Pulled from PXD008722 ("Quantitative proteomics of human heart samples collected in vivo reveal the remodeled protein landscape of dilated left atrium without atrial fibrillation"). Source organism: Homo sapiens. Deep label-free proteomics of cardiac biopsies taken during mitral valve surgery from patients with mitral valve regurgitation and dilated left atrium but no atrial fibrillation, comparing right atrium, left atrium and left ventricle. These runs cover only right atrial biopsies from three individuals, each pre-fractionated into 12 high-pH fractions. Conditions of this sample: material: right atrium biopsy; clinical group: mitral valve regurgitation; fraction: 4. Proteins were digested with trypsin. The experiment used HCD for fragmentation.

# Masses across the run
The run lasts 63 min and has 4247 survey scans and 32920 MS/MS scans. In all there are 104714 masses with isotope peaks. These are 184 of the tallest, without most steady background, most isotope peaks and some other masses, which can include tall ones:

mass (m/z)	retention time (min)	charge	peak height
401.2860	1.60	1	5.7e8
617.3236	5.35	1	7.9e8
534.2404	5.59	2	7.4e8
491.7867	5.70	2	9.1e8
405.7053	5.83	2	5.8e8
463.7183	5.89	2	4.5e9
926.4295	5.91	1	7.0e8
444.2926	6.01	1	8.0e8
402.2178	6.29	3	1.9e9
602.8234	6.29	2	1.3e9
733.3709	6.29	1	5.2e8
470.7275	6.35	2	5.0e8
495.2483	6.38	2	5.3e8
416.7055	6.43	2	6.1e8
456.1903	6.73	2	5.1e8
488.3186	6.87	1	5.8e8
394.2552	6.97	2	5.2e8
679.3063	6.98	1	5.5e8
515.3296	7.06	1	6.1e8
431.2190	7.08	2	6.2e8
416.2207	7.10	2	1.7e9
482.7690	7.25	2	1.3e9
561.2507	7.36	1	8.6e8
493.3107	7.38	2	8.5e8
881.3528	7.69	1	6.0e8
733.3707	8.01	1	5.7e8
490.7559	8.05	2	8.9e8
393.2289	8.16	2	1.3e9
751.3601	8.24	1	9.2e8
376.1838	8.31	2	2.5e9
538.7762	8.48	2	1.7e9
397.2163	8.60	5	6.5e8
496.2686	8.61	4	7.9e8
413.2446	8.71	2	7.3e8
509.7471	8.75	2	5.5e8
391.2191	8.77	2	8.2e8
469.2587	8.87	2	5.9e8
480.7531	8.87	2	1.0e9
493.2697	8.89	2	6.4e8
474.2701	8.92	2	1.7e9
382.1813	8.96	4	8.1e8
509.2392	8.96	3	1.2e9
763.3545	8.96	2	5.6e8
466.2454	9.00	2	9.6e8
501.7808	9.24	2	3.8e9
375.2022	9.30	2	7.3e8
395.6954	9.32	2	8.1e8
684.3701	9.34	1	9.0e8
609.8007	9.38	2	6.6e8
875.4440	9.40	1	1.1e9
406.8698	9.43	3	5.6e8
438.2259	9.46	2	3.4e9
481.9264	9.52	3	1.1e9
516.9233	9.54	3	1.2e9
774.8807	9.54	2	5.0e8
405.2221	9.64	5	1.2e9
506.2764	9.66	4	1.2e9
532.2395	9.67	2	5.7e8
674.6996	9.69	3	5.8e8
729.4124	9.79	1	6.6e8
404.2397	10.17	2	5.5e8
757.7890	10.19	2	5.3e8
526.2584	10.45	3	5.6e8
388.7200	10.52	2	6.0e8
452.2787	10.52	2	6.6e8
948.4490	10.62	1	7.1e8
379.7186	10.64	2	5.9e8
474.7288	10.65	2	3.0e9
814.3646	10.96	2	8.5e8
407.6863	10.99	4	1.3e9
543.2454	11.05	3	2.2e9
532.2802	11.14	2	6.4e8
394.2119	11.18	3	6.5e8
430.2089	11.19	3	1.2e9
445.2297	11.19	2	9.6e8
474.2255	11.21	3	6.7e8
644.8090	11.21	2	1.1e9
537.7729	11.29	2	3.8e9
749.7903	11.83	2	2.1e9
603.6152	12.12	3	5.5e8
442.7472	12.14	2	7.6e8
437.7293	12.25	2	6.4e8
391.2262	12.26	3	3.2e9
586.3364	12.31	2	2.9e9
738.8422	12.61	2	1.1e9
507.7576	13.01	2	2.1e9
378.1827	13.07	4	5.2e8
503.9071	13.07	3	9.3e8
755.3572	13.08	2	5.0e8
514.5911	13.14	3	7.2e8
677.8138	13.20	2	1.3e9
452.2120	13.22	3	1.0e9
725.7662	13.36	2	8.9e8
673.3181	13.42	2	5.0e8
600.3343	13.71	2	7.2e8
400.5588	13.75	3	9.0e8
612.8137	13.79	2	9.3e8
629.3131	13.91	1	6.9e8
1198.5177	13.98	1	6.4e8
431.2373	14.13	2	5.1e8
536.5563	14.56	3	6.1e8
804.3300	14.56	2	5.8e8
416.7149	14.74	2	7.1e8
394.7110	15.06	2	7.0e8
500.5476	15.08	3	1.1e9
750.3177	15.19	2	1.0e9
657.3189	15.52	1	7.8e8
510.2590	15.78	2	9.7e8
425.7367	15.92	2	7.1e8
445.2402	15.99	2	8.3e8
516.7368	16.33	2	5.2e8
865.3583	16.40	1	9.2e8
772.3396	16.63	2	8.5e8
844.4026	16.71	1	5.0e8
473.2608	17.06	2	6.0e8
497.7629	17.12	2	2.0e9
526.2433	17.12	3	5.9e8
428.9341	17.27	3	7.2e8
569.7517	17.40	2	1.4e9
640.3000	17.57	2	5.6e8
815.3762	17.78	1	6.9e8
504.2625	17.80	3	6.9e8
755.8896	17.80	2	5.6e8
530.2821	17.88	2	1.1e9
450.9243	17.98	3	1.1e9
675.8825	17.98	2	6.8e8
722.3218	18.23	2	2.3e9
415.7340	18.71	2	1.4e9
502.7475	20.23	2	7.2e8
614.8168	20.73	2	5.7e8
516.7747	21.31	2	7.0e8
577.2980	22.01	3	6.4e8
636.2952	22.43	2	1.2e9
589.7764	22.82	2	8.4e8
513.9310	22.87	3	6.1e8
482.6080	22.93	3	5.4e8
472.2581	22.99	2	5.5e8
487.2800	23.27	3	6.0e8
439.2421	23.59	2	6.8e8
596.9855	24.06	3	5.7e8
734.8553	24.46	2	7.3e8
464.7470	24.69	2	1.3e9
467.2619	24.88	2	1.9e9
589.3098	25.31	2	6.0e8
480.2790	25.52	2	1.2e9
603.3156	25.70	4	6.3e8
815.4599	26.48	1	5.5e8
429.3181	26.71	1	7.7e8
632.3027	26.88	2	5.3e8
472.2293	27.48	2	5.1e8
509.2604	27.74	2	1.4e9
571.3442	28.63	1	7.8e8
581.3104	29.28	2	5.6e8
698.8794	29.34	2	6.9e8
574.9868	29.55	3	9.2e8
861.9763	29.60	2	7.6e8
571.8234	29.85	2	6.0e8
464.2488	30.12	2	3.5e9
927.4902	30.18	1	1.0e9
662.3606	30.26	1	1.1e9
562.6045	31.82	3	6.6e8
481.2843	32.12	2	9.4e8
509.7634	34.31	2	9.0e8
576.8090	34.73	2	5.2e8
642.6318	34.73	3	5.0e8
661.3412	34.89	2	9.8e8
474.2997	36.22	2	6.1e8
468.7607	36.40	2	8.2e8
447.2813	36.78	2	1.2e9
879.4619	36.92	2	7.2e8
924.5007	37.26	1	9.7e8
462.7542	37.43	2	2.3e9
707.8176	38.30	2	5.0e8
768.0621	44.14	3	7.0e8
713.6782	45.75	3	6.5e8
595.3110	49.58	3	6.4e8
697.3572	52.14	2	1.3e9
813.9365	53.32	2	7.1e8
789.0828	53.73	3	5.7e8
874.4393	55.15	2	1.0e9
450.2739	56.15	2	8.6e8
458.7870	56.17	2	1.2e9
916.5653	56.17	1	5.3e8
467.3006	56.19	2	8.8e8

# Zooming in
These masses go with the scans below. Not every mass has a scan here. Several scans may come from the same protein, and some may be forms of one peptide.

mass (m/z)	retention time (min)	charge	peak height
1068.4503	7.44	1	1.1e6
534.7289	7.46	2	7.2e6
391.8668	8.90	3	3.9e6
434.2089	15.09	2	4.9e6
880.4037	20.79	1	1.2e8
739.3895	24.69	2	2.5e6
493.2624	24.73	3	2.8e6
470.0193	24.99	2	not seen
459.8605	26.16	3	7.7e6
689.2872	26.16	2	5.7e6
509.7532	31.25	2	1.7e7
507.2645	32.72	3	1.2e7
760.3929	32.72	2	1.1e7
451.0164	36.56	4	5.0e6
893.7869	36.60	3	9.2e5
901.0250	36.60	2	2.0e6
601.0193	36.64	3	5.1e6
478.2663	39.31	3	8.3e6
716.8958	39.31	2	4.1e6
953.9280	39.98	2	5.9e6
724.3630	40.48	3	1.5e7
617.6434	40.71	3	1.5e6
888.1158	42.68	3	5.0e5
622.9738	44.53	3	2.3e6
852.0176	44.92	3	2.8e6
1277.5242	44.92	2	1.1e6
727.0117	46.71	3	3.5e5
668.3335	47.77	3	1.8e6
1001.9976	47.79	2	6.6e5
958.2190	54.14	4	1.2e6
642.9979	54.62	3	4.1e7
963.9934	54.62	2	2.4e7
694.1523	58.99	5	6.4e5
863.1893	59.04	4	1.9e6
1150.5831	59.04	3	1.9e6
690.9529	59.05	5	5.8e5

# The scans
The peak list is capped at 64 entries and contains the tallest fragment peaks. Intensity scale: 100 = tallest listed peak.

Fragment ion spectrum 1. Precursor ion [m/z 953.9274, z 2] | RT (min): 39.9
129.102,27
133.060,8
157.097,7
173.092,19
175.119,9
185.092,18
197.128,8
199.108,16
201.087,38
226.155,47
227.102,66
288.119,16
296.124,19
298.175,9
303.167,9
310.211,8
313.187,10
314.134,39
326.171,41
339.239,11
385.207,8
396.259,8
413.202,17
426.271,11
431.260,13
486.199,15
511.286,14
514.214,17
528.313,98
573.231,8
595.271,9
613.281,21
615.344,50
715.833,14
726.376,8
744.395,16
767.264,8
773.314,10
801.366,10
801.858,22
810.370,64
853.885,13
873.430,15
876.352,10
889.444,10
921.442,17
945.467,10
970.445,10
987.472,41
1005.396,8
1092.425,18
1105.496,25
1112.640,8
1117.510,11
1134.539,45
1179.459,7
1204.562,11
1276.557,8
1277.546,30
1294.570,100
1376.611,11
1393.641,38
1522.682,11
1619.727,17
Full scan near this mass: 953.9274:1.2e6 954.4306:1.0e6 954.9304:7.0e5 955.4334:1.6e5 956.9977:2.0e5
Proposed peptide: AESPEVC(cam)FNEESPKIGN
Probability correct: 99%
Next best: none found
From: Afamin (AFM, P43652)
Fragment matches: 133.060 -> y1, 303.167 -> y3, 431.260 -> y4, 528.313 -> y5, 615.344 -> y6, 873.430 -> y8, 987.472 -> y9, 1134.539 -> y10, 1294.570 -> y11, 1393.641 -> y12, 1522.682 -> y13, 1619.727 -> y14, 810.370 -> y14(2+), 853.885 -> y15(2+), 201.087 -> b2, 288.119 -> b3, 514.214 -> b5, 613.281 -> b6, 773.314 -> b7, 511.286 -> y5-NH3, 726.376 -> y7-H2O, 970.445 -> y9-NH3, 1117.510 -> y10-NH3, 1276.557 -> y11-H2O, 1277.546 -> y11-NH3, 1376.611 -> y12-NH3, 801.366 -> y14-H2O(2+), 801.858 -> y14-NH3(2+), 595.271 -> b6-H2O, 173.092 -> a2, 157.097 -> internal SP-CO, 185.092 -> internal SP, 199.108 -> internal PE-CO, 226.155 -> internal PK, 227.102 -> internal PE, 296.124 -> internal ESP-H2O, 313.187 -> internal SPK, 314.134 -> internal ESP, 326.171 -> internal PEV, 339.239 -> internal PKI, 396.259 -> internal PKIG, 413.202 -> internal SPEV, 426.271 -> internal SPKI, 486.199 -> internal PEVC(cam)

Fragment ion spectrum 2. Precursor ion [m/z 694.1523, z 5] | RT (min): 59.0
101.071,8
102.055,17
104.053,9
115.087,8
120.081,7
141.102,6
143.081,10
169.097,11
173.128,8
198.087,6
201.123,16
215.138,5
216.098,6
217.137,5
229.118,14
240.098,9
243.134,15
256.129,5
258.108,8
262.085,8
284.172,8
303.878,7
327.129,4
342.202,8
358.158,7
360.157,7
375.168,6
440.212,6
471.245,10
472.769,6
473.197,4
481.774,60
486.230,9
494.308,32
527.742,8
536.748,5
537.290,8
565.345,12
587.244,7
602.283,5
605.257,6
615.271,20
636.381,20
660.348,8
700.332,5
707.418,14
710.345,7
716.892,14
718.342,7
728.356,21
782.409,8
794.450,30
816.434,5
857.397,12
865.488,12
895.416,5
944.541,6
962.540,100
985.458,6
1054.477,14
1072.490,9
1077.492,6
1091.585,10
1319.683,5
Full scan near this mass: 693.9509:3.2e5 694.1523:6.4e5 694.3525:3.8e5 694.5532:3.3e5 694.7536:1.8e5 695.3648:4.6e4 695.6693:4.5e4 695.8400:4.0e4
Proposed peptide: AASQQEIEQSIETLNM(ox)LMLDLEPASAAAPLHK at M+1
Probability correct: 95%
Next best: none found
From: Tensin-1 (TNS1, Q9HBL0)
Fragment matches: 284.172 -> y2, 494.308 -> y4, 565.345 -> y5, 636.381 -> y6, 707.418 -> y7, 794.450 -> y8, 865.488 -> y9, 962.540 -> y10, 481.774 -> y10(2+), 1091.585 -> y11, 1319.683 -> y13, 660.348 -> y13(2+), 716.892 -> y14(2+), 782.409 -> y15(2+), 143.081 -> b2, 486.230 -> b5, 615.271 -> b6, 728.356 -> b7, 857.397 -> b8, 985.458 -> b9, 1072.490 -> b10, 472.769 -> y10-H2O(2+), 537.290 -> y11-H2O(2+), 710.345 -> b7-H2O, 1054.477 -> b10-H2O, 115.087 -> a2, 141.102 -> internal PA-CO, 169.097 -> internal PA, 173.128 -> internal SI-CO, 198.087 -> internal SQ-H2O, 201.123 -> internal SI, 215.138 -> internal TL, 216.098 -> internal SQ, 229.118 -> internal LD, 240.098 -> internal QE-H2O, 243.134 -> internal EI, 256.129 -> internal PAS, 258.108 -> internal QE, 262.085 -> internal NM(ox), 342.202 -> internal LDL, 358.158 -> internal DLE, 360.157 -> internal MLD, 375.168 -> internal LNM(ox), 471.245 -> internal LDLE, 473.197 -> internal SQQE, 101.071 -> Q immonium, 102.055 -> E immonium, 104.053 -> M immonium

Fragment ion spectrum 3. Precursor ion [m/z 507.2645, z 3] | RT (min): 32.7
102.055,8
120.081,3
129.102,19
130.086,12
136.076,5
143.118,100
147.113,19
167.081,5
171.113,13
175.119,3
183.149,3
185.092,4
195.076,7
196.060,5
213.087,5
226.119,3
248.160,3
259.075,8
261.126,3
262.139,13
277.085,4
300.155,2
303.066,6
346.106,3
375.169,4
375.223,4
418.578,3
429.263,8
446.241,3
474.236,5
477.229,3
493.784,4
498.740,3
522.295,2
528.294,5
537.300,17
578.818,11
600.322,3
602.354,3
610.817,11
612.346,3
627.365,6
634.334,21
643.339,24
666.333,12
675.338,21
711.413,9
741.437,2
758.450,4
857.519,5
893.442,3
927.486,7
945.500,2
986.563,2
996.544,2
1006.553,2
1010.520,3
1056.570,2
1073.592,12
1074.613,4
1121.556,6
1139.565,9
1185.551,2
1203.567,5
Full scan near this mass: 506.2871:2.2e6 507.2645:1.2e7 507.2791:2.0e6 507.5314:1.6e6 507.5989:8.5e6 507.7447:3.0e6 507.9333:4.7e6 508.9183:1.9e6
Proposed peptide: GIEM(ox)SEVRLNLDK
Probability correct: 99%
Next best: none found
From: Dihydrolipoyl dehydrogenase, mitochondrial (DLD, P09622)
Fragment matches: 147.113 -> y1, 262.139 -> y2, 375.223 -> y3, 602.354 -> y5, 758.450 -> y6, 857.519 -> y7, 429.263 -> y7(2+), 986.563 -> y8, 493.784 -> y8(2+), 1073.592 -> y9, 537.300 -> y9(2+), 610.817 -> y10(2+), 675.338 -> y11(2+), 171.113 -> b2, 300.155 -> b3, 129.102 -> y1-H2O, 130.086 -> y1-NH3, 1056.570 -> y9-NH3, 528.294 -> y9-H2O(2+), 578.818 -> y10-CH4SO(2+), 643.339 -> y11-CH4SO(2+), 666.333 -> y11-H2O(2+), 143.118 -> a2, 259.075 -> internal EM(ox)-H2O, 277.085 -> internal EM(ox), 102.055 -> E immonium

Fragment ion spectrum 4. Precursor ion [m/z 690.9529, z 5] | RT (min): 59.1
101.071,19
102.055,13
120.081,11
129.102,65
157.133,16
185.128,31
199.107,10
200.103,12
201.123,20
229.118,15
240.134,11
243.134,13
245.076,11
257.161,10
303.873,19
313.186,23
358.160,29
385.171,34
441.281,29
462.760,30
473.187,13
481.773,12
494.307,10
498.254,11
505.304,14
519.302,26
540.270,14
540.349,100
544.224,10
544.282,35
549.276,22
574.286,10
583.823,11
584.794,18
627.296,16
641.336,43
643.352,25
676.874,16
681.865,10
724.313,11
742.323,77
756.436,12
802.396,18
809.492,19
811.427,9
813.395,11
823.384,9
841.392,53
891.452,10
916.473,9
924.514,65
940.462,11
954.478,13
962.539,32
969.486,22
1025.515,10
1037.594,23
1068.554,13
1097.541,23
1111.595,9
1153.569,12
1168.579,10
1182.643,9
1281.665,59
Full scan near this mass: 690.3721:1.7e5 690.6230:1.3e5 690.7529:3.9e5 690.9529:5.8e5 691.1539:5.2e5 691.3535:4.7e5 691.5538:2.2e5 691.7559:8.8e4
Proposed peptide: unidentified

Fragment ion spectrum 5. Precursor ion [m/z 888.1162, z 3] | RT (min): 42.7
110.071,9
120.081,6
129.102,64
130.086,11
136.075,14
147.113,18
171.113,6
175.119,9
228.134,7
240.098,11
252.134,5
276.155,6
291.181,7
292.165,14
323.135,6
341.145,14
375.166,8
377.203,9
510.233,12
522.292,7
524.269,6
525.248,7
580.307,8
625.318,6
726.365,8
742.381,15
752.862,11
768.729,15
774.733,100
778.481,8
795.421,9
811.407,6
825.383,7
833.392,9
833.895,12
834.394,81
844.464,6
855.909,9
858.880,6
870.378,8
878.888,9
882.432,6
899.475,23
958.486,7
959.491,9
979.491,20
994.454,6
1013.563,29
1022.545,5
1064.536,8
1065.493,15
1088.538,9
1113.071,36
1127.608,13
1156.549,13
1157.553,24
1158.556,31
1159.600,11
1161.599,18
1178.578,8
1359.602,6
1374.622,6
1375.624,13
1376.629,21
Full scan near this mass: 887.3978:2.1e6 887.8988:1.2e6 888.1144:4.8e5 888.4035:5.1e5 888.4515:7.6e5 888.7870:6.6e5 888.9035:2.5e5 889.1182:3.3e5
Proposed peptide: (pyro)-QQTPPGLC(cam)PLAGNSVHEDKKFLDK
Probability correct: 90%
Next best: none found
From: Oligoribonuclease, mitochondrial (REXO2, Q9Y3B8)
Fragment matches: 147.113 -> y1, 522.292 -> y4, 778.481 -> y6, 1022.545 -> y8, 1159.600 -> y9, 580.307 -> y9(2+), 899.475 -> y16(2+), 979.491 -> y17(2+), 1064.536 -> y19(2+), 1113.071 -> y20(2+), 1161.599 -> y21(2+), 774.733 -> y21(3+), 240.098 -> b2, 341.145 -> b3, 129.102 -> y1-H2O, 130.086 -> y1-NH3, 323.135 -> b3-H2O, 882.432 -> precursor-NH3(3+), 252.134 -> internal PPG, 510.233 -> internal HEDK, 525.248 -> internal PPGLC(cam), 110.071 -> H immonium, 120.081 -> F immonium

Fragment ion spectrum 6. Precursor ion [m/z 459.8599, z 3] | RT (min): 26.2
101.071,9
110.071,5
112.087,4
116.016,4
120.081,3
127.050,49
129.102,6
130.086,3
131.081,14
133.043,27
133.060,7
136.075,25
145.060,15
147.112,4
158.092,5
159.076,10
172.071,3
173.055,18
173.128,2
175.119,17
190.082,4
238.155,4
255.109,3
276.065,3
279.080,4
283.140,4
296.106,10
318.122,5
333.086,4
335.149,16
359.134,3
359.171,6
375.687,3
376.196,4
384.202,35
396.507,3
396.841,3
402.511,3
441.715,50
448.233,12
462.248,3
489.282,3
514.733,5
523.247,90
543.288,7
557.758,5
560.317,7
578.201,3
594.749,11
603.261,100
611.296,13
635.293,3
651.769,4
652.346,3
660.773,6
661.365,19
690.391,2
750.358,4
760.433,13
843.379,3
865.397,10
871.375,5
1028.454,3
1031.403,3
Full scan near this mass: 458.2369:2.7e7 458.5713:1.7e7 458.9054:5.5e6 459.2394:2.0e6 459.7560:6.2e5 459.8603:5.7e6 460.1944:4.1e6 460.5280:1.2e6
Proposed peptide: GDC(cam)YDRYLC(cam)R
Probability correct: 99%
Next best: none found
From: NADH dehydrogenase [ubiquinone] iron-sulfur protein 2, mitochondrial (NDUFS2, O75306)
Fragment matches: 175.119 -> y1, 335.149 -> y2, 448.233 -> y3, 611.296 -> y4, 384.202 -> y5(2+), 441.715 -> y6(2+), 523.247 -> y7(2+), 603.261 -> y8(2+), 402.511 -> y8(3+), 660.773 -> y9(2+), 173.055 -> b2, 333.086 -> b3, 158.092 -> y1-NH3, 318.122 -> y2-NH3, 375.687 -> y5-NH3(2+), 865.397 -> y6-NH3, 1028.454 -> y7-NH3, 514.733 -> y7-NH3(2+), 594.749 -> y8-NH3(2+), 651.769 -> y9-H2O(2+), 145.060 -> a2, 276.065 -> internal DC(cam), 112.087 -> R-NH3 immonium, 133.043 -> C(cam) immonium, 136.075 -> Y immonium

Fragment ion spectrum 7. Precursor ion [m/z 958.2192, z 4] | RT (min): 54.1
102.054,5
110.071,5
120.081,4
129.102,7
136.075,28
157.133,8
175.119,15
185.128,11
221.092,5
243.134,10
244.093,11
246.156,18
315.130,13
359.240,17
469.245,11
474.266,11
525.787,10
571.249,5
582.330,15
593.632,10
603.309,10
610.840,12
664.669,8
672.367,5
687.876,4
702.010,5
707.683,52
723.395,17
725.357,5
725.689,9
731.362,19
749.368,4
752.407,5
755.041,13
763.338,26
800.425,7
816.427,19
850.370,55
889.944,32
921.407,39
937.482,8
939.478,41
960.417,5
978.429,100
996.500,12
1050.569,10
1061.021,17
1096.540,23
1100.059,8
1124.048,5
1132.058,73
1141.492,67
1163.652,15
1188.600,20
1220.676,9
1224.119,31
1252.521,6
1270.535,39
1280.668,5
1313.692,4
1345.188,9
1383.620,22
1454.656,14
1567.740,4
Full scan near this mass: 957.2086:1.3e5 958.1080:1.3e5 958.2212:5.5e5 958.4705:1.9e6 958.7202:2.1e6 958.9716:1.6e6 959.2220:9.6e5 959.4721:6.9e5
Proposed peptide: STDRVLGAHILGPGAGEM(ox)VNEAALALEYGASC(cam)EDIAR
Probability correct: 99%
Next best: none found
From: Dihydrolipoyl dehydrogenase, mitochondrial (DLD, P09622)
Fragment matches: 175.119 -> y1, 246.156 -> y2, 359.240 -> y3, 474.266 -> y4, 603.309 -> y5, 763.338 -> y6, 850.370 -> y7, 921.407 -> y8, 978.429 -> y9, 1141.492 -> y10, 571.249 -> y10(2+), 1270.535 -> y11, 1383.620 -> y12, 1454.656 -> y13, 1567.740 -> y14, 672.367 -> b6, 800.425 -> b8, 937.482 -> b9, 469.245 -> b9(2+), 1050.569 -> b10, 525.787 -> b10(2+), 1163.652 -> b11, 582.330 -> b11(2+), 1220.676 -> b12, 610.840 -> b12(2+), 687.876 -> b14(2+), 723.395 -> b15(2+), 816.427 -> b17(2+), 889.944 -> b18(2+), 593.632 -> b18(3+), 939.478 -> b19(2+), 996.500 -> b20(2+), 664.669 -> b20(3+), 1061.021 -> b21(2+), 707.683 -> b21(3+), 1096.540 -> b22(2+), 731.362 -> b22(3+), 1132.058 -> b23(2+), 755.041 -> b23(3+), 1188.600 -> b24(2+), 1224.119 -> b25(2+), 1280.668 -> b26(2+), 1345.188 -> b27(2+), 960.417 -> y9-H2O, 1252.521 -> y11-H2O, 157.133 -> internal AL-CO, 185.128 -> internal AL, 221.092 -> internal YG, 243.134 -> internal LE, 244.093 -> internal NE, 315.130 -> internal NEA, 102.054 -> E immonium, 110.071 -> H immonium, 136.075 -> Y immonium

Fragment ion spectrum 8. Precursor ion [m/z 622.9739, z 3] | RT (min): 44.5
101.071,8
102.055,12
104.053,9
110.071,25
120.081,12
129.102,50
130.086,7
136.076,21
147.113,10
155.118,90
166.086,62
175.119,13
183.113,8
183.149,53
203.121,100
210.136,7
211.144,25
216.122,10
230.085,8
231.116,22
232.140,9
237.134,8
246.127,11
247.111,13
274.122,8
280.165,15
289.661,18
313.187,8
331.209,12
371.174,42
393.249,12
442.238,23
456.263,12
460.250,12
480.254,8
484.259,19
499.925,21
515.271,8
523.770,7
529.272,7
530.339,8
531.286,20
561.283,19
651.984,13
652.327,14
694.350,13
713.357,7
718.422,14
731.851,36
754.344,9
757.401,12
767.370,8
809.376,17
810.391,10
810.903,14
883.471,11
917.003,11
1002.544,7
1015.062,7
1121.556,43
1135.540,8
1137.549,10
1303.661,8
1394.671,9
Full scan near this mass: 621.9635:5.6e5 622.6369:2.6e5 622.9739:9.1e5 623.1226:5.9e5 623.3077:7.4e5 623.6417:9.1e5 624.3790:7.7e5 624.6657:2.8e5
Proposed peptide: VM(ox)P(ox)IC(cam)LPSKDYAEVGR
Probability correct: 75%
Next best: none of these (25%)
From: Haptoglobin (HP, P00738), if the peptide is right
Fragment matches: 175.119 -> y1, 232.140 -> y2, 331.209 -> y3, 460.250 -> y4, 531.286 -> y5, 694.350 -> y6, 809.376 -> y7, 1121.556 -> y10, 561.283 -> y10(2+), 1394.671 -> y12, 810.903 -> y14(2+), 247.111 -> b2, 442.238 -> y4-H2O, 183.113 -> b2-CH4SO, 313.187 -> internal PSK, 371.174 -> internal C(cam)LP, 484.259 -> internal IC(cam)LP, 102.055 -> E immonium, 104.053 -> M immonium, 136.076 -> Y immonium

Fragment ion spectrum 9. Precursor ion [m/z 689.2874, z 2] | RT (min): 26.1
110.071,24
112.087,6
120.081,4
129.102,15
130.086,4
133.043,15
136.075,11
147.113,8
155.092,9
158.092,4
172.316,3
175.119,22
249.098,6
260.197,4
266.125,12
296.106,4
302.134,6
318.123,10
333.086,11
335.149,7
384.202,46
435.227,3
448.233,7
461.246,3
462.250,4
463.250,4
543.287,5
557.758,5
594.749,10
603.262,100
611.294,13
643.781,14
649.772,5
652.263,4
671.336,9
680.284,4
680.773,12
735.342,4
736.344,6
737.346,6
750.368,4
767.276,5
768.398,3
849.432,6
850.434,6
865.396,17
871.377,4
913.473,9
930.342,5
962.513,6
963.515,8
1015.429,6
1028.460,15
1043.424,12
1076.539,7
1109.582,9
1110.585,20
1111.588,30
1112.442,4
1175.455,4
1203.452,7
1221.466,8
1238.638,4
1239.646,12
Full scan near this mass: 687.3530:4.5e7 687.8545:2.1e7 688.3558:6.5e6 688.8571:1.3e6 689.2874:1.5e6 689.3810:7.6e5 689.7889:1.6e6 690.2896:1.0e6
The same neutral mass as scan 6, at another charge and at about the same time. The peaks in common include scan 6's b3, y1, y2, y3, y4, y5(2+) and y8(2+).
Proposed peptide: GDC(cam)YDRYLC(cam)R
Probability correct: 99%
Next best: none found
From: NADH dehydrogenase [ubiquinone] iron-sulfur protein 2, mitochondrial (NDUFS2, O75306)
Fragment matches: 175.119 -> y1, 335.149 -> y2, 448.233 -> y3, 611.294 -> y4, 384.202 -> y5(2+), 603.262 -> y8(2+), 333.086 -> b3, 767.276 -> b6, 930.342 -> b7, 1043.424 -> b8, 1203.452 -> b9, 158.092 -> y1-NH3, 318.123 -> y2-NH3, 750.368 -> y5-NH3, 865.396 -> y6-NH3, 1028.460 -> y7-NH3, 594.749 -> y8-NH3(2+), 652.263 -> y9-NH3(2+), 1015.429 -> a8, 1175.455 -> a9, 680.284 -> precursor-H2O(2+), 680.773 -> precursor-NH3(2+), 112.087 -> R-NH3 immonium, 133.043 -> C(cam) immonium, 136.075 -> Y immonium

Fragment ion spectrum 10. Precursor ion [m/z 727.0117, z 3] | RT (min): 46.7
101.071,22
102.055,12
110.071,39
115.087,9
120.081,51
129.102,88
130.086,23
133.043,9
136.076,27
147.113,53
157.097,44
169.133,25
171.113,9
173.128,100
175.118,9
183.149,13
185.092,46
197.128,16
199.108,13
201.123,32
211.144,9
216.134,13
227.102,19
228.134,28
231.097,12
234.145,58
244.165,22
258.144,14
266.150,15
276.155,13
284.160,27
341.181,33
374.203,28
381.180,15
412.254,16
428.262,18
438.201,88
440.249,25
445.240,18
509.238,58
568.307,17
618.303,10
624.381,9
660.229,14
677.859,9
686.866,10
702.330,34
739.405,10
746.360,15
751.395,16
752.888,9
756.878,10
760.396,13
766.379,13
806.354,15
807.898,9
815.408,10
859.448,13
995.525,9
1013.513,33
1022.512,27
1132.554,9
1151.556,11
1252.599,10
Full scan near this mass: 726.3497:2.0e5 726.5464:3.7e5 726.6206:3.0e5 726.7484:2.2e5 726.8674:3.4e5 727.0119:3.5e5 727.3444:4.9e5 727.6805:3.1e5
Proposed peptide: SPVGVQPILNEHTFC(triox)AGM(ox)SK
Probability correct: 90%
Next best: none found
From: Haptoglobin (HP, P00738)
Fragment matches: 147.113 -> y1, 234.145 -> y2, 381.180 -> y3, 438.201 -> y4, 509.238 -> y5, 660.229 -> y6, 806.354 -> y14(2+), 185.092 -> b2, 284.160 -> b3, 341.181 -> b4, 440.249 -> b5, 568.307 -> b6, 686.866 -> b13(2+), 760.396 -> b14(2+), 129.102 -> y1-H2O, 130.086 -> y1-NH3, 216.134 -> y2-H2O, 374.203 -> y4-CH4SO, 445.240 -> y5-CH4SO, 266.150 -> b3-H2O, 677.859 -> b13-H2O(2+), 751.395 -> b14-H2O(2+), 157.097 -> a2, 412.254 -> a5, 169.133 -> internal PV-CO, 183.149 -> internal PI-CO, 197.128 -> internal PV, 211.144 -> internal PI, 228.134 -> internal VQ, 101.071 -> Q immonium, 102.055 -> E immonium, 110.071 -> H immonium, 120.081 -> F immonium

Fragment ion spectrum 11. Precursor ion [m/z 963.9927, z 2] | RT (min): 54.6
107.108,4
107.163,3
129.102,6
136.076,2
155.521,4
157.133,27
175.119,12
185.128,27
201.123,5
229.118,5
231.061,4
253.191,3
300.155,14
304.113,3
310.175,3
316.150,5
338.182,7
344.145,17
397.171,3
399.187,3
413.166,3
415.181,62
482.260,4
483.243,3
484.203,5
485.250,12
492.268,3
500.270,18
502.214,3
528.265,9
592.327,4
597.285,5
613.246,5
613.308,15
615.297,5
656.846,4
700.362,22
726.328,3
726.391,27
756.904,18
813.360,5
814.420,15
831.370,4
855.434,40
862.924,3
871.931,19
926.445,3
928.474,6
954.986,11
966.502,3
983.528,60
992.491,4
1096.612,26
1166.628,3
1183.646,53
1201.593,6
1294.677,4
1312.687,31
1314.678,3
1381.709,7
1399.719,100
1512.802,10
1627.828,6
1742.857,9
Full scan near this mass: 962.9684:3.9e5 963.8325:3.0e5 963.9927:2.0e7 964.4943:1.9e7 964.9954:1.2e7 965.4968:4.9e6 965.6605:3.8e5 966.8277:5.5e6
Proposed peptide: ALDDISESIKELQFYR
Probability correct: 99%
Next best: none found
From: Oligoribonuclease, mitochondrial (REXO2, Q9Y3B8)
Fragment matches: 175.119 -> y1, 338.182 -> y2, 485.250 -> y3, 613.308 -> y4, 726.391 -> y5, 855.434 -> y6, 983.528 -> y7, 1096.612 -> y8, 1183.646 -> y9, 592.327 -> y9(2+), 1312.687 -> y10, 656.846 -> y10(2+), 1399.719 -> y11, 700.362 -> y11(2+), 1512.802 -> y12, 756.904 -> y12(2+), 1627.828 -> y13, 814.420 -> y13(2+), 1742.857 -> y14, 871.931 -> y14(2+), 928.474 -> y15(2+), 185.128 -> b2, 300.155 -> b3, 415.181 -> b4, 528.265 -> b5, 615.297 -> b6, 831.370 -> b8, 1201.593 -> b11, 1314.678 -> b12, 966.502 -> y7-NH3, 1166.628 -> y9-NH3, 1294.677 -> y10-H2O, 1381.709 -> y11-H2O, 862.924 -> y14-H2O(2+), 397.171 -> b4-H2O, 597.285 -> b6-H2O, 726.328 -> b7-H2O, 813.360 -> b8-H2O, 926.445 -> b9-H2O, 157.133 -> a2, 500.270 -> a5, 954.986 -> precursor-H2O(2+), 201.123 -> internal IS, 229.118 -> internal LD, 231.061 -> internal DD, 304.113 -> internal SES, 316.150 -> internal DIS, 344.145 -> internal LDD, 136.076 -> Y immonium

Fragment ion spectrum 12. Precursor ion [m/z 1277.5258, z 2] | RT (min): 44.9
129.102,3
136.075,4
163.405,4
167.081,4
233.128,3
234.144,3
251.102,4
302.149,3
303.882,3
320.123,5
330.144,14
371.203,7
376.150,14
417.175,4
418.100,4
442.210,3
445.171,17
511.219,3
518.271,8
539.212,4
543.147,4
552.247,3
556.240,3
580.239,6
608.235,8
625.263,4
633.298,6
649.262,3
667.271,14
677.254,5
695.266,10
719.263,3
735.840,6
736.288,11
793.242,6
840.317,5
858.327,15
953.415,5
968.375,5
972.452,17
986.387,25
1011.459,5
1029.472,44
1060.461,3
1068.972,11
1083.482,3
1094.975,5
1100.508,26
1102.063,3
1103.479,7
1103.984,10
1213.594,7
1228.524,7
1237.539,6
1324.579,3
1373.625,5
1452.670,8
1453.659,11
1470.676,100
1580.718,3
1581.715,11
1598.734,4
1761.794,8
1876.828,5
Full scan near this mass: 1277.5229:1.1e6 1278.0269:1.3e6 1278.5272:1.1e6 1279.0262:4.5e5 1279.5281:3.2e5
Proposed peptide: SYS(ph)PYDYQPC(cam)LAGPNQDFHSK
Probability correct: 99%
Next best: none found
From: Tensin-1 (TNS1, Q9HBL0)
Fragment matches: 234.144 -> y2, 371.203 -> y3, 518.271 -> y4, 633.298 -> y5, 972.452 -> y8, 1029.472 -> y9, 1100.508 -> y10, 1213.594 -> y11, 1373.625 -> y12, 1470.676 -> y13, 735.840 -> y13(2+), 1598.734 -> y14, 1761.794 -> y15, 1876.828 -> y16, 1068.972 -> y18(2+), 251.102 -> b2, 418.100 -> b3, 793.242 -> b6, 129.102 -> y1-H2O, 1011.459 -> y9-H2O, 1083.482 -> y10-NH3, 1452.670 -> y13-H2O, 1453.659 -> y13-NH3, 1580.718 -> y14-H2O, 1581.715 -> y14-NH3, 1060.461 -> y18-NH3(2+), 1103.479 -> y19-H3PO4(2+), 320.123 -> b3-H3PO4, 417.175 -> b4-H3PO4, 580.239 -> b5-H3PO4, 695.266 -> b6-H3PO4, 858.327 -> b7-H3PO4, 986.387 -> b8-H3PO4, 1228.524 -> precursor-H3PO4(2+), 376.150 -> internal PYD, 442.210 -> internal PC(cam)LA, 539.212 -> internal PYDY, 543.147 -> internal S(ph)PYD, 667.271 -> internal PYDYQ, 136.075 -> Y immonium, 1103.984 -> y19-H3PO4(2+) isotope

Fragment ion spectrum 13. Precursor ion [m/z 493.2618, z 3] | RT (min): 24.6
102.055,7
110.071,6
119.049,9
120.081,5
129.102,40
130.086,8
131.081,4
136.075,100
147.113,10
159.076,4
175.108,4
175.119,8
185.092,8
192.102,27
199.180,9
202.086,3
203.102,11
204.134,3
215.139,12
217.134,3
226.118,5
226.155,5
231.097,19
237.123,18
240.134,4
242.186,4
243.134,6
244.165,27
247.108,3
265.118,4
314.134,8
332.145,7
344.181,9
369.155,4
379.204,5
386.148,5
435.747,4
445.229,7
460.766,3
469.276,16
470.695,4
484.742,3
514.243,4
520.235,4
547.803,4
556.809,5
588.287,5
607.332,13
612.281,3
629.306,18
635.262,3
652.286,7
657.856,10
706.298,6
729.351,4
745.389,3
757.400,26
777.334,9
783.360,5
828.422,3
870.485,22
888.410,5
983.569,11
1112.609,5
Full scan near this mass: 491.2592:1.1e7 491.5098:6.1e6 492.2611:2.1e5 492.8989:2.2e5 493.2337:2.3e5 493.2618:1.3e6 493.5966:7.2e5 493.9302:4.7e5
Proposed peptide: YTTEIIKC(cam)PQPK
Probability correct: 99%
Next best: none found
From: Complement C1r subcomponent (C1R, P00736)
Fragment matches: 147.113 -> y1, 244.165 -> y2, 469.276 -> y4, 629.306 -> y5, 757.400 -> y6, 379.204 -> y6(2+), 870.485 -> y7, 435.747 -> y7(2+), 983.569 -> y8, 1112.609 -> y9, 556.809 -> y9(2+), 607.332 -> y10(2+), 657.856 -> y11(2+), 265.118 -> b2, 129.102 -> y1-H2O, 130.086 -> y1-NH3, 226.155 -> y2-H2O, 612.281 -> y5-NH3, 547.803 -> y9-H2O(2+), 247.108 -> b2-H2O, 237.123 -> a2, 175.108 -> internal TT-CO, 185.092 -> internal TT-H2O, 203.102 -> internal TT, 215.139 -> internal EI-CO, 226.118 -> internal PQ, 231.097 -> internal TE, 242.186 -> internal IK, 243.134 -> internal EI, 314.134 -> internal TTE-H2O, 332.145 -> internal TTE, 344.181 -> internal TEI, 386.148 -> internal C(cam)PQ, 445.229 -> internal TTEI, 514.243 -> internal KC(cam)PQ, 102.055 -> E immonium, 136.075 -> Y immonium

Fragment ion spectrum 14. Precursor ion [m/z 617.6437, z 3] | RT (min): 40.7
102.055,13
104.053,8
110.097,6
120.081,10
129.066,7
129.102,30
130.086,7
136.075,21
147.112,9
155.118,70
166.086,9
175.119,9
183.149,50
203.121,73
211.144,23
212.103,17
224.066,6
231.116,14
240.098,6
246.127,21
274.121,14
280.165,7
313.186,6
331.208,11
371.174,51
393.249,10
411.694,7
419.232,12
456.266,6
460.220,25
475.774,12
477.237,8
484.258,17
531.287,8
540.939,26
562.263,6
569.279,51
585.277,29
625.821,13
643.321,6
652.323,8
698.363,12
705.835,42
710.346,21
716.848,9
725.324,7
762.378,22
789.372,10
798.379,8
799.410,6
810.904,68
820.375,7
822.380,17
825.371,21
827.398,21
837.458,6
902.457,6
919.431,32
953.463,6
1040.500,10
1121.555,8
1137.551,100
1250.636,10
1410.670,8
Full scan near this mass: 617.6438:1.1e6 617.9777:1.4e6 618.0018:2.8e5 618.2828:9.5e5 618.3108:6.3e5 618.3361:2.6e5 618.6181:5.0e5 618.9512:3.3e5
Proposed peptide: not identified

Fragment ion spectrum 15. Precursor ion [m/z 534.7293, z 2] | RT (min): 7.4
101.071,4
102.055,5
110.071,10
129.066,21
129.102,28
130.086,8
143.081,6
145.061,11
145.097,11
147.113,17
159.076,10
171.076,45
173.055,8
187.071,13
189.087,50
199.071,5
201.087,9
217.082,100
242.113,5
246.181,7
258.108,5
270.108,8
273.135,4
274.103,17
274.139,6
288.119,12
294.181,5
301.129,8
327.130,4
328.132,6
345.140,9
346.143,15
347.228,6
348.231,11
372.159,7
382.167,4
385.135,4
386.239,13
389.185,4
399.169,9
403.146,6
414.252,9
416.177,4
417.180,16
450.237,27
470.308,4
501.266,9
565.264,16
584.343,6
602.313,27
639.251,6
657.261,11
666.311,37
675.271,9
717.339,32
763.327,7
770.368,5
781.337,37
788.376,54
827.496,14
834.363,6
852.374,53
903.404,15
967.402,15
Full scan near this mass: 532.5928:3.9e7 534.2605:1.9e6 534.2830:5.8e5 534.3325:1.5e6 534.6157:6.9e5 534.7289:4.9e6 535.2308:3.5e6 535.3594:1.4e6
Proposed peptide: TN(deam)ADTDGM(ox)VK
Probability correct: 99%
Next best: none found
From: Dihydrolipoyl dehydrogenase, mitochondrial (DLD, P09622)
Fragment matches: 147.113 -> y1, 246.181 -> y2, 450.237 -> y4, 565.264 -> y5, 666.311 -> y6, 781.337 -> y7, 852.374 -> y8, 967.402 -> y9, 217.082 -> b2, 288.119 -> b3, 403.146 -> b4, 129.102 -> y1-H2O, 130.086 -> y1-NH3, 386.239 -> y4-CH4SO, 501.266 -> y5-CH4SO, 602.313 -> y6-CH4SO, 717.339 -> y7-CH4SO, 763.327 -> y7-H2O, 382.167 -> y7-H2O(2+), 788.376 -> y8-CH4SO, 834.363 -> y8-H2O, 903.404 -> y9-CH4SO, 199.071 -> b2-H2O, 270.108 -> b3-H2O, 385.135 -> b4-H2O, 189.087 -> a2, 145.061 -> internal DG-CO, 159.076 -> internal N(deam)A-CO, 173.055 -> internal DG, 187.071 -> internal N(deam)A, 274.103 -> internal TDG

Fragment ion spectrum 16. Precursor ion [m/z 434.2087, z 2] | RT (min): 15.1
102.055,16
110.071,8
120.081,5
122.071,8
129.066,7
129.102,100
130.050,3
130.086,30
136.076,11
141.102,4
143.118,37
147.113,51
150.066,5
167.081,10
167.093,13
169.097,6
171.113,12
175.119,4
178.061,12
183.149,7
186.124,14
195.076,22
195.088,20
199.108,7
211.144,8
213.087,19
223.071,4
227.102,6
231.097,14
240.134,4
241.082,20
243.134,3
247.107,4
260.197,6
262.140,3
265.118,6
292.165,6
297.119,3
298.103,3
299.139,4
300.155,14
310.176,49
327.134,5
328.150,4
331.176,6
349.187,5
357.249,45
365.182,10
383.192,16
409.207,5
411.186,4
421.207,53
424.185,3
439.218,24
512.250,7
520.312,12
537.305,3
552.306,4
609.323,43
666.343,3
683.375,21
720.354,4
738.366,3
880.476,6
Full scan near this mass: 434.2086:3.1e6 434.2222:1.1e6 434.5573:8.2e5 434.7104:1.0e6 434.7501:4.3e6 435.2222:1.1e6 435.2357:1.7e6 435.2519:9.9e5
Proposed peptide: EEGIEYK
Probability correct: 99%
Next best: none found
From: Dihydrolipoyl dehydrogenase, mitochondrial (DLD, P09622)
Fragment matches: 147.113 -> y1, 310.176 -> y2, 439.218 -> y3, 552.306 -> y4, 609.323 -> y5, 738.366 -> y6, 129.102 -> y1-H2O, 130.086 -> y1-NH3, 292.165 -> y2-H2O, 421.207 -> y3-H2O, 720.354 -> y6-H2O, 241.082 -> b2-H2O, 298.103 -> b3-H2O, 411.186 -> b4-H2O, 102.055 -> a1, 231.097 -> a2, 300.155 -> internal EGI, 136.076 -> Y immonium
Probable co-eluting peptide: GKYYPLK [z=2] - 186.124 -> b2, 260.197 -> y2, 349.187 -> b3, 357.249 -> y3, 512.250 -> b4, 520.312 -> y4, 683.375 -> y5

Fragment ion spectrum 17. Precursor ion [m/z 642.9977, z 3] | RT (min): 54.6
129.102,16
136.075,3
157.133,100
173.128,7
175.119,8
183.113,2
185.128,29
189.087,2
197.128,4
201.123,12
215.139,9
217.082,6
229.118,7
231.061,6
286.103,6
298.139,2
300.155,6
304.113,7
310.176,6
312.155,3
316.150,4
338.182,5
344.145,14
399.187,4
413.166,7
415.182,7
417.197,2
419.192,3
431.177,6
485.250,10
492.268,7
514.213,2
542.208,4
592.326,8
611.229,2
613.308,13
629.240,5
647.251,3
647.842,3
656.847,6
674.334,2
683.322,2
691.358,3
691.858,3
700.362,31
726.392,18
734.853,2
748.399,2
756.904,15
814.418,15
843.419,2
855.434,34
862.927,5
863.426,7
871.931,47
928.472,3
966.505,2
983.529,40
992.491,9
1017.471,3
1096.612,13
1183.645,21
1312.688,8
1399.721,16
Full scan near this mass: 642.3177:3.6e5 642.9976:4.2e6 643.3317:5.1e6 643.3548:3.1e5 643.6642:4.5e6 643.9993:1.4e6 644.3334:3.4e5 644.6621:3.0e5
The same neutral mass as scan 11, in a different charge state and at about the same time. Recurring here: scan 11's y10, y10(2+), y11, y11(2+), y12(2+), y13(2+), y14(2+) and y15(2+).
Proposed peptide: ALDDISESIKELQFYR
Probability correct: 99%
Next best: none found
From: Oligoribonuclease, mitochondrial (REXO2, Q9Y3B8)
Fragment matches: 175.119 -> y1, 338.182 -> y2, 485.250 -> y3, 613.308 -> y4, 726.392 -> y5, 855.434 -> y6, 983.529 -> y7, 492.268 -> y7(2+), 1096.612 -> y8, 1183.645 -> y9, 592.326 -> y9(2+), 1312.688 -> y10, 656.847 -> y10(2+), 1399.721 -> y11, 700.362 -> y11(2+), 756.904 -> y12(2+), 814.418 -> y13(2+), 871.931 -> y14(2+), 928.472 -> y15(2+), 185.128 -> b2, 300.155 -> b3, 415.182 -> b4, 966.505 -> y7-NH3, 647.842 -> y10-H2O(2+), 691.358 -> y11-H2O(2+), 748.399 -> y12-NH3(2+), 862.927 -> y14-H2O(2+), 863.426 -> y14-NH3(2+), 157.133 -> a2, 173.128 -> internal IS-CO, 183.113 -> internal IS-H2O, 189.087 -> internal SE-CO, 201.123 -> internal IS, 217.082 -> internal SE, 229.118 -> internal LD, 231.061 -> internal DD, 286.103 -> internal SES-H2O, 298.139 -> internal DIS-H2O, 304.113 -> internal SES, 316.150 -> internal DIS, 344.145 -> internal LDD, 417.197 -> internal ISES, 431.177 -> internal DDIS, 136.075 -> Y immonium, 691.858 -> y11-H2O(2+) isotope

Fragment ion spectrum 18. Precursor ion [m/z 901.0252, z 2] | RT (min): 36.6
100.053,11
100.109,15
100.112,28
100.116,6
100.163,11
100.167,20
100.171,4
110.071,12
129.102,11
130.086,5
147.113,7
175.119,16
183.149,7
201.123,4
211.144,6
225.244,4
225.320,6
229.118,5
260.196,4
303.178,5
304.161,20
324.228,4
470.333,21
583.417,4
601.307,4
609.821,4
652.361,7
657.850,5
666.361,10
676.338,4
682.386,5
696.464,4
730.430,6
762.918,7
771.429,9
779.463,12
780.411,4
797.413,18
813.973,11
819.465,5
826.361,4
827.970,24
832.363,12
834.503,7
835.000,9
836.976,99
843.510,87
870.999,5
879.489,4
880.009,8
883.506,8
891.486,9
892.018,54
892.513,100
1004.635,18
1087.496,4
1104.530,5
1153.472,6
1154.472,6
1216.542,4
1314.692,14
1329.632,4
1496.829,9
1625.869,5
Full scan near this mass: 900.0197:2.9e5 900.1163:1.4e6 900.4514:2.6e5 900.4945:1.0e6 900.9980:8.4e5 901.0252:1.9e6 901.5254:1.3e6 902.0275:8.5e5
Proposed peptide: DLLPSRDRQHLPLIK
Probability correct: 99%
Next best: none found
From: Fibrinogen alpha chain (FGA, P02671)
Fragment matches: 147.113 -> y1, 260.196 -> y2, 470.333 -> y4, 583.417 -> y5, 1004.635 -> y8, 730.430 -> y12(2+), 843.510 -> y14(2+), 229.118 -> b2, 682.386 -> b6, 797.413 -> b7, 609.821 -> b10(2+), 666.361 -> b11(2+), 771.429 -> b13(2+), 827.970 -> b14(2+), 129.102 -> y1-H2O, 130.086 -> y1-NH3, 834.503 -> y14-H2O(2+), 835.000 -> y14-NH3(2+), 601.307 -> b10-NH3(2+), 1314.692 -> b11-NH3, 657.850 -> b11-NH3(2+), 762.918 -> b13-NH3(2+), 819.465 -> b14-NH3(2+), 201.123 -> a2, 892.018 -> precursor-H2O(2+), 892.513 -> precursor-NH3(2+), 183.149 -> internal LP-CO, 211.144 -> internal LP, 324.228 -> internal LLP, 110.071 -> H immonium
Probable co-eluting peptide: KLVILEGELERSEER [z=2] - 175.119 -> y1, 304.161 -> y2, 676.338 -> y5, 696.464 -> b6, 1104.530 -> y9, 1496.829 -> b13, 1625.869 -> b14

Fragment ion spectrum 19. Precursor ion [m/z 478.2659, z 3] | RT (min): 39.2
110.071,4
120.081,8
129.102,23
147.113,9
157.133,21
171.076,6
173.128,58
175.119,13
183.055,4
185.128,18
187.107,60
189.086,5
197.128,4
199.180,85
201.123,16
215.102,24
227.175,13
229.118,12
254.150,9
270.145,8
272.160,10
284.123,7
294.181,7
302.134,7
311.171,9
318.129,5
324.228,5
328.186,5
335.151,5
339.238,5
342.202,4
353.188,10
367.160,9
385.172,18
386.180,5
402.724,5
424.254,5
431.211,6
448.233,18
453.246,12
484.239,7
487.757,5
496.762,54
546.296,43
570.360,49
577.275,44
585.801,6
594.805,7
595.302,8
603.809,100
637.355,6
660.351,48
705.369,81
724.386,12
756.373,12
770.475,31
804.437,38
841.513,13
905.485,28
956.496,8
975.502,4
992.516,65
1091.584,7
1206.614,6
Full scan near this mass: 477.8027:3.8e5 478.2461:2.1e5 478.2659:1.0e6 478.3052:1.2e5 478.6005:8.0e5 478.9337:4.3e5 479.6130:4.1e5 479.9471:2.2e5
Proposed peptide: IIDVSTVKELC(cam)R
Probability correct: 99%
Next best: none found
From: Oligoribonuclease, mitochondrial (REXO2, Q9Y3B8)
Fragment matches: 175.119 -> y1, 335.151 -> y2, 448.233 -> y3, 577.275 -> y4, 705.369 -> y5, 353.188 -> y5(2+), 804.437 -> y6, 402.724 -> y6(2+), 905.485 -> y7, 453.246 -> y7(2+), 992.516 -> y8, 496.762 -> y8(2+), 1091.584 -> y9, 546.296 -> y9(2+), 1206.614 -> y10, 603.809 -> y10(2+), 660.351 -> y11(2+), 227.175 -> b2, 342.202 -> b3, 487.757 -> y8-H2O(2+), 594.805 -> y10-H2O(2+), 595.302 -> y10-NH3(2+), 199.180 -> a2, 171.076 -> internal ST-H2O, 173.128 -> internal TV-CO, 187.107 -> internal VS, 189.086 -> internal ST, 201.123 -> internal TV, 215.102 -> internal DV, 229.118 -> internal ID, 284.123 -> internal DVS-H2O, 302.134 -> internal DVS, 328.186 -> internal IDV

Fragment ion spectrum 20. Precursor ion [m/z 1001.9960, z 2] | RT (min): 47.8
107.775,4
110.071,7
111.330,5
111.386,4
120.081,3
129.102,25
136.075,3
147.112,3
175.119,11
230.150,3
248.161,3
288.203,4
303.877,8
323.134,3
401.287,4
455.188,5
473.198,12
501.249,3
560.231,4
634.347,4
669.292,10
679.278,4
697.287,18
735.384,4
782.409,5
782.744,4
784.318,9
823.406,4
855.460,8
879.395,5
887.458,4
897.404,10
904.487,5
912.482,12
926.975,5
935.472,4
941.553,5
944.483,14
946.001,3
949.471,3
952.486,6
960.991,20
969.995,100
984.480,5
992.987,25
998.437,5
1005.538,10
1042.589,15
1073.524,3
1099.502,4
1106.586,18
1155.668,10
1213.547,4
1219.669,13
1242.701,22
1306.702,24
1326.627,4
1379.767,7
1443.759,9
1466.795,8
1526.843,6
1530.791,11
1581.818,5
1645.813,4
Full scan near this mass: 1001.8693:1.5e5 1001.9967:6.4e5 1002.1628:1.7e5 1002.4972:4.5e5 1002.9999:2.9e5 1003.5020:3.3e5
Proposed peptide: N(deam)NKDSHSLTTNIM(ox)EILR
Probability correct: 95%
Next best: none found
From: Fibrinogen alpha chain (FGA, P02671)
Fragment matches: 175.119 -> y1, 288.203 -> y2, 401.287 -> y3, 904.487 -> y7, 1005.538 -> y8, 1106.586 -> y9, 1219.669 -> y10, 1306.702 -> y11, 1443.759 -> y12, 1530.791 -> y13, 1645.813 -> y14, 823.406 -> y14(2+), 887.458 -> y15(2+), 944.483 -> y16(2+), 473.198 -> b4, 560.231 -> b5, 697.287 -> b6, 784.318 -> b7, 897.404 -> b8, 1099.502 -> b10, 1213.547 -> b11, 1326.627 -> b12, 1042.589 -> y9-CH4SO, 1155.668 -> y10-CH4SO, 1242.701 -> y11-CH4SO, 1379.767 -> y12-CH4SO, 1466.795 -> y13-CH4SO, 1581.818 -> y14-CH4SO, 855.460 -> y15-CH4SO(2+), 912.482 -> y16-CH4SO(2+), 935.472 -> y16-H2O(2+), 455.188 -> b4-H2O, 679.278 -> b6-H2O, 879.395 -> b8-H2O, 669.292 -> a6, 969.995 -> precursor-CH4SO(2+), 992.987 -> precursor-H2O(2+), 110.071 -> H immonium

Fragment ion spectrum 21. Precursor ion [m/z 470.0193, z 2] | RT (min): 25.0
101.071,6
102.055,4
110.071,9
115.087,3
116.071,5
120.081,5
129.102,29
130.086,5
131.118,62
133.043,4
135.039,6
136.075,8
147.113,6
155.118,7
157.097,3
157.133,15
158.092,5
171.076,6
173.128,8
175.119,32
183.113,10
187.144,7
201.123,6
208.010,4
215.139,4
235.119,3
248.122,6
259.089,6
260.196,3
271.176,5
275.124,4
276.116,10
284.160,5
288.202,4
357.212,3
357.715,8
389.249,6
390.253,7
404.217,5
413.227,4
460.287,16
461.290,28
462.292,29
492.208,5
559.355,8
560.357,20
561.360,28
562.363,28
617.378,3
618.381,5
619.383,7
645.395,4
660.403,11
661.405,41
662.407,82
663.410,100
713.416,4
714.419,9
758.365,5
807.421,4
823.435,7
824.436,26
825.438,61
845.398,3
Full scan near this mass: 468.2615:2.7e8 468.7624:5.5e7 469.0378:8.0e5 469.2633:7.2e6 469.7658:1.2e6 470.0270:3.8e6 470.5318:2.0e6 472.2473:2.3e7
Proposed peptide: not identified

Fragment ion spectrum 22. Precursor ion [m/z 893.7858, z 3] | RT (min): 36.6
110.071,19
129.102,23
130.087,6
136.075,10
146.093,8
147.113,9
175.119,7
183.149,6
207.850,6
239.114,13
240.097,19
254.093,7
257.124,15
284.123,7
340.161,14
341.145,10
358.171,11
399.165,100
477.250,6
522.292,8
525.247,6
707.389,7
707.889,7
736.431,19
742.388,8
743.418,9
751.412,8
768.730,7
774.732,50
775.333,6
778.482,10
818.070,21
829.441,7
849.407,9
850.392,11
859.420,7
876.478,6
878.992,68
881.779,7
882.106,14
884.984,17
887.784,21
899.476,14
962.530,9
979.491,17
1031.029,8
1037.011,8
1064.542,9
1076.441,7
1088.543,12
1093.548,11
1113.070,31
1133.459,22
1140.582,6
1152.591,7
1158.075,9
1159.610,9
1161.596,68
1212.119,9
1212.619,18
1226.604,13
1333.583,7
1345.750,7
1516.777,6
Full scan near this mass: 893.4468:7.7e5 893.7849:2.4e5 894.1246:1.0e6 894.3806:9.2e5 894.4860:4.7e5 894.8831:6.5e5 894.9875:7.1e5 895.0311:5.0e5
Compared with scan 5, the neutral mass is about 17.01 Da heavier. Recurring here: that scan's y6, y9, y16(2+), y17(2+), y19(2+), y20(2+), y21(2+) and y21(3+).
Proposed peptide: QQTPPGLC(cam)PLAGNSVHEDKKFLDK
Probability correct: 90%
Next best: none found
From: Oligoribonuclease, mitochondrial (REXO2, Q9Y3B8)
Fragment matches: 147.113 -> y1, 522.292 -> y4, 778.482 -> y6, 1159.610 -> y9, 1516.777 -> y13, 899.476 -> y16(2+), 979.491 -> y17(2+), 1064.542 -> y19(2+), 1113.070 -> y20(2+), 1161.596 -> y21(2+), 774.732 -> y21(3+), 1212.119 -> y22(2+), 257.124 -> b2, 358.171 -> b3, 129.102 -> y1-H2O, 130.087 -> y1-NH3, 876.478 -> y7-NH3, 1152.591 -> y21-H2O(2+), 239.114 -> b2-H2O, 240.097 -> b2-NH3, 340.161 -> b3-H2O, 341.145 -> b3-NH3, 887.784 -> precursor-H2O(3+), 525.247 -> internal PPGLC(cam), 110.071 -> H immonium, 1212.619 -> y22(2+) isotope

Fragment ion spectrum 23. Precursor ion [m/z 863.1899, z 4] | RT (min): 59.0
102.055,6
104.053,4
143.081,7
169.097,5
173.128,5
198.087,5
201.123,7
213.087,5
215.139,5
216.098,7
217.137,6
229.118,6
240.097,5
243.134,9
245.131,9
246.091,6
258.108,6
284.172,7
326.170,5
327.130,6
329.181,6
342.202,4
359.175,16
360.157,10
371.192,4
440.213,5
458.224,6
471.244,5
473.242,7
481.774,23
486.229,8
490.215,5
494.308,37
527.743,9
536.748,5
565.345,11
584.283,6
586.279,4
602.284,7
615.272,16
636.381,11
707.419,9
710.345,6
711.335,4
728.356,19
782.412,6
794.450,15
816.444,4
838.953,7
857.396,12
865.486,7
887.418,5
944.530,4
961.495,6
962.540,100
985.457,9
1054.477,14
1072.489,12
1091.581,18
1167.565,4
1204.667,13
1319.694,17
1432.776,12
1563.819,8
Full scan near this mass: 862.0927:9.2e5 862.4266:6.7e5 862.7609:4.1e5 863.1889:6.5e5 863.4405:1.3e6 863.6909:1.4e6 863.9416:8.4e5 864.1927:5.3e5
Proposed peptide: AASQQEIEQSIETLNMLMLDLEPASAAAPLHK
Probability correct: 99%
Next best: none found
From: Tensin-1 (TNS1, Q9HBL0)
Fragment matches: 284.172 -> y2, 494.308 -> y4, 565.345 -> y5, 636.381 -> y6, 707.419 -> y7, 794.450 -> y8, 865.486 -> y9, 962.540 -> y10, 481.774 -> y10(2+), 1091.581 -> y11, 1204.667 -> y12, 1319.694 -> y13, 1432.776 -> y14, 1563.819 -> y15, 782.412 -> y15(2+), 838.953 -> y16(2+), 961.495 -> y18(2+), 143.081 -> b2, 486.229 -> b5, 615.272 -> b6, 728.356 -> b7, 857.396 -> b8, 985.457 -> b9, 1072.489 -> b10, 944.530 -> y10-H2O, 710.345 -> b7-H2O, 711.335 -> b7-NH3, 1054.477 -> b10-H2O, 1167.565 -> b11-H2O, 169.097 -> internal PA, 173.128 -> internal SI-CO, 198.087 -> internal SQ-H2O, 201.123 -> internal SI, 215.139 -> internal TL, 216.098 -> internal SQ, 217.137 -> internal ML-CO, 229.118 -> internal LD, 240.097 -> internal QE-H2O, 243.134 -> internal EI, 245.131 -> internal ML, 246.091 -> internal NM, 258.108 -> internal QE, 329.181 -> internal QSI, 342.202 -> internal LDL, 359.175 -> internal LNM, 360.157 -> internal MLD, 371.192 -> internal QEI, 458.224 -> internal IEQS, 471.244 -> internal LDLE, 473.242 -> internal LMLD, 490.215 -> internal NMLM, 102.055 -> E immonium, 104.053 -> M immonium

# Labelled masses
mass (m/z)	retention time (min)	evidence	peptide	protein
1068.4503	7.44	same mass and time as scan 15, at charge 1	TN(deam)ADTDGM(ox)VK	DLD
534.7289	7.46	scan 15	TN(deam)ADTDGM(ox)VK	DLD
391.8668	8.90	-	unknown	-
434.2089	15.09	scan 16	EEGIEYK	DLD
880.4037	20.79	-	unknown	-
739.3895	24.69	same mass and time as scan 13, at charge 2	YTTEIIKC(cam)PQPK	C1R
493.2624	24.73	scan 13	YTTEIIKC(cam)PQPK	C1R
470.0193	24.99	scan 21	unknown	-
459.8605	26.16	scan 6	GDC(cam)YDRYLC(cam)R	NDUFS2
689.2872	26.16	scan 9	GDC(cam)YDRYLC(cam)R	NDUFS2
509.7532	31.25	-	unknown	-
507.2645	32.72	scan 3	GIEM(ox)SEVRLNLDK	DLD
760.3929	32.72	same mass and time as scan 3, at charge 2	GIEM(ox)SEVRLNLDK	DLD
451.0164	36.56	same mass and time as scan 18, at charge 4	DLLPSRDRQHLPLIK	FGA
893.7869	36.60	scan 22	QQTPPGLC(cam)PLAGNSVHEDKKFLDK	REXO2
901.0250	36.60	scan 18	DLLPSRDRQHLPLIK	FGA
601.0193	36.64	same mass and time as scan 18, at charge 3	DLLPSRDRQHLPLIK	FGA
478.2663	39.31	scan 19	IIDVSTVKELC(cam)R	REXO2
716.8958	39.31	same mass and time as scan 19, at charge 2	IIDVSTVKELC(cam)R	REXO2
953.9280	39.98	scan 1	AESPEVC(cam)FNEESPKIGN	AFM
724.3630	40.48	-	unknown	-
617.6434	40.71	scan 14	unknown	-
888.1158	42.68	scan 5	(pyro)-QQTPPGLC(cam)PLAGNSVHEDKKFLDK	REXO2
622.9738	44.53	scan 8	VM(ox)P(ox)IC(cam)LPSKDYAEVGR (uncertain)	HP, if the peptide is right
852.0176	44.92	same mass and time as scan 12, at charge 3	SYS(ph)PYDYQPC(cam)LAGPNQDFHSK	TNS1
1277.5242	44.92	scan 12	SYS(ph)PYDYQPC(cam)LAGPNQDFHSK	TNS1
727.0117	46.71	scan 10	SPVGVQPILNEHTFC(triox)AGM(ox)SK	HP
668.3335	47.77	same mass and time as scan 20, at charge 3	N(deam)NKDSHSLTTNIM(ox)EILR	FGA
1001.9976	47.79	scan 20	N(deam)NKDSHSLTTNIM(ox)EILR	FGA
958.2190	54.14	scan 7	STDRVLGAHILGPGAGEM(ox)VNEAALALEYGASC(cam)EDIAR	DLD
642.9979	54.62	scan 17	ALDDISESIKELQFYR	REXO2
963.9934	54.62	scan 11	ALDDISESIKELQFYR	REXO2
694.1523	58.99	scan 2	AASQQEIEQSIETLNM(ox)LMLDLEPASAAAPLHK at M+1	TNS1
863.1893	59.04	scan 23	AASQQEIEQSIETLNMLMLDLEPASAAAPLHK	TNS1
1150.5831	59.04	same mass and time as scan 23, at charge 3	AASQQEIEQSIETLNMLMLDLEPASAAAPLHK	TNS1
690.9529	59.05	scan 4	unknown	-

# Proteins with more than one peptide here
- Scans 2, 12 and 23: 2 peptides of Tensin-1 (TNS1, Q9HBL0). These scans cover residues 824-855 and 917-937 of its 1839 residues.
- Scans 3, 7, 15 and 16: 4 peptides of Dihydrolipoyl dehydrogenase, mitochondrial (DLD, P09622). These scans cover residues 110-122, 411-417, 431-440 and 446-482 of its 509 residues.
- Scans 5, 11, 17, 19 and 22: 3 peptides of Oligoribonuclease, mitochondrial (REXO2, Q9Y3B8). These scans cover residues 130-153, 166-177 and 196-211 of its 237 residues.
- Scans 18 and 20: 2 peptides of Fibrinogen alpha chain (FGA, P02671). These scans cover residues 98-114 and 211-225 of its 866 residues.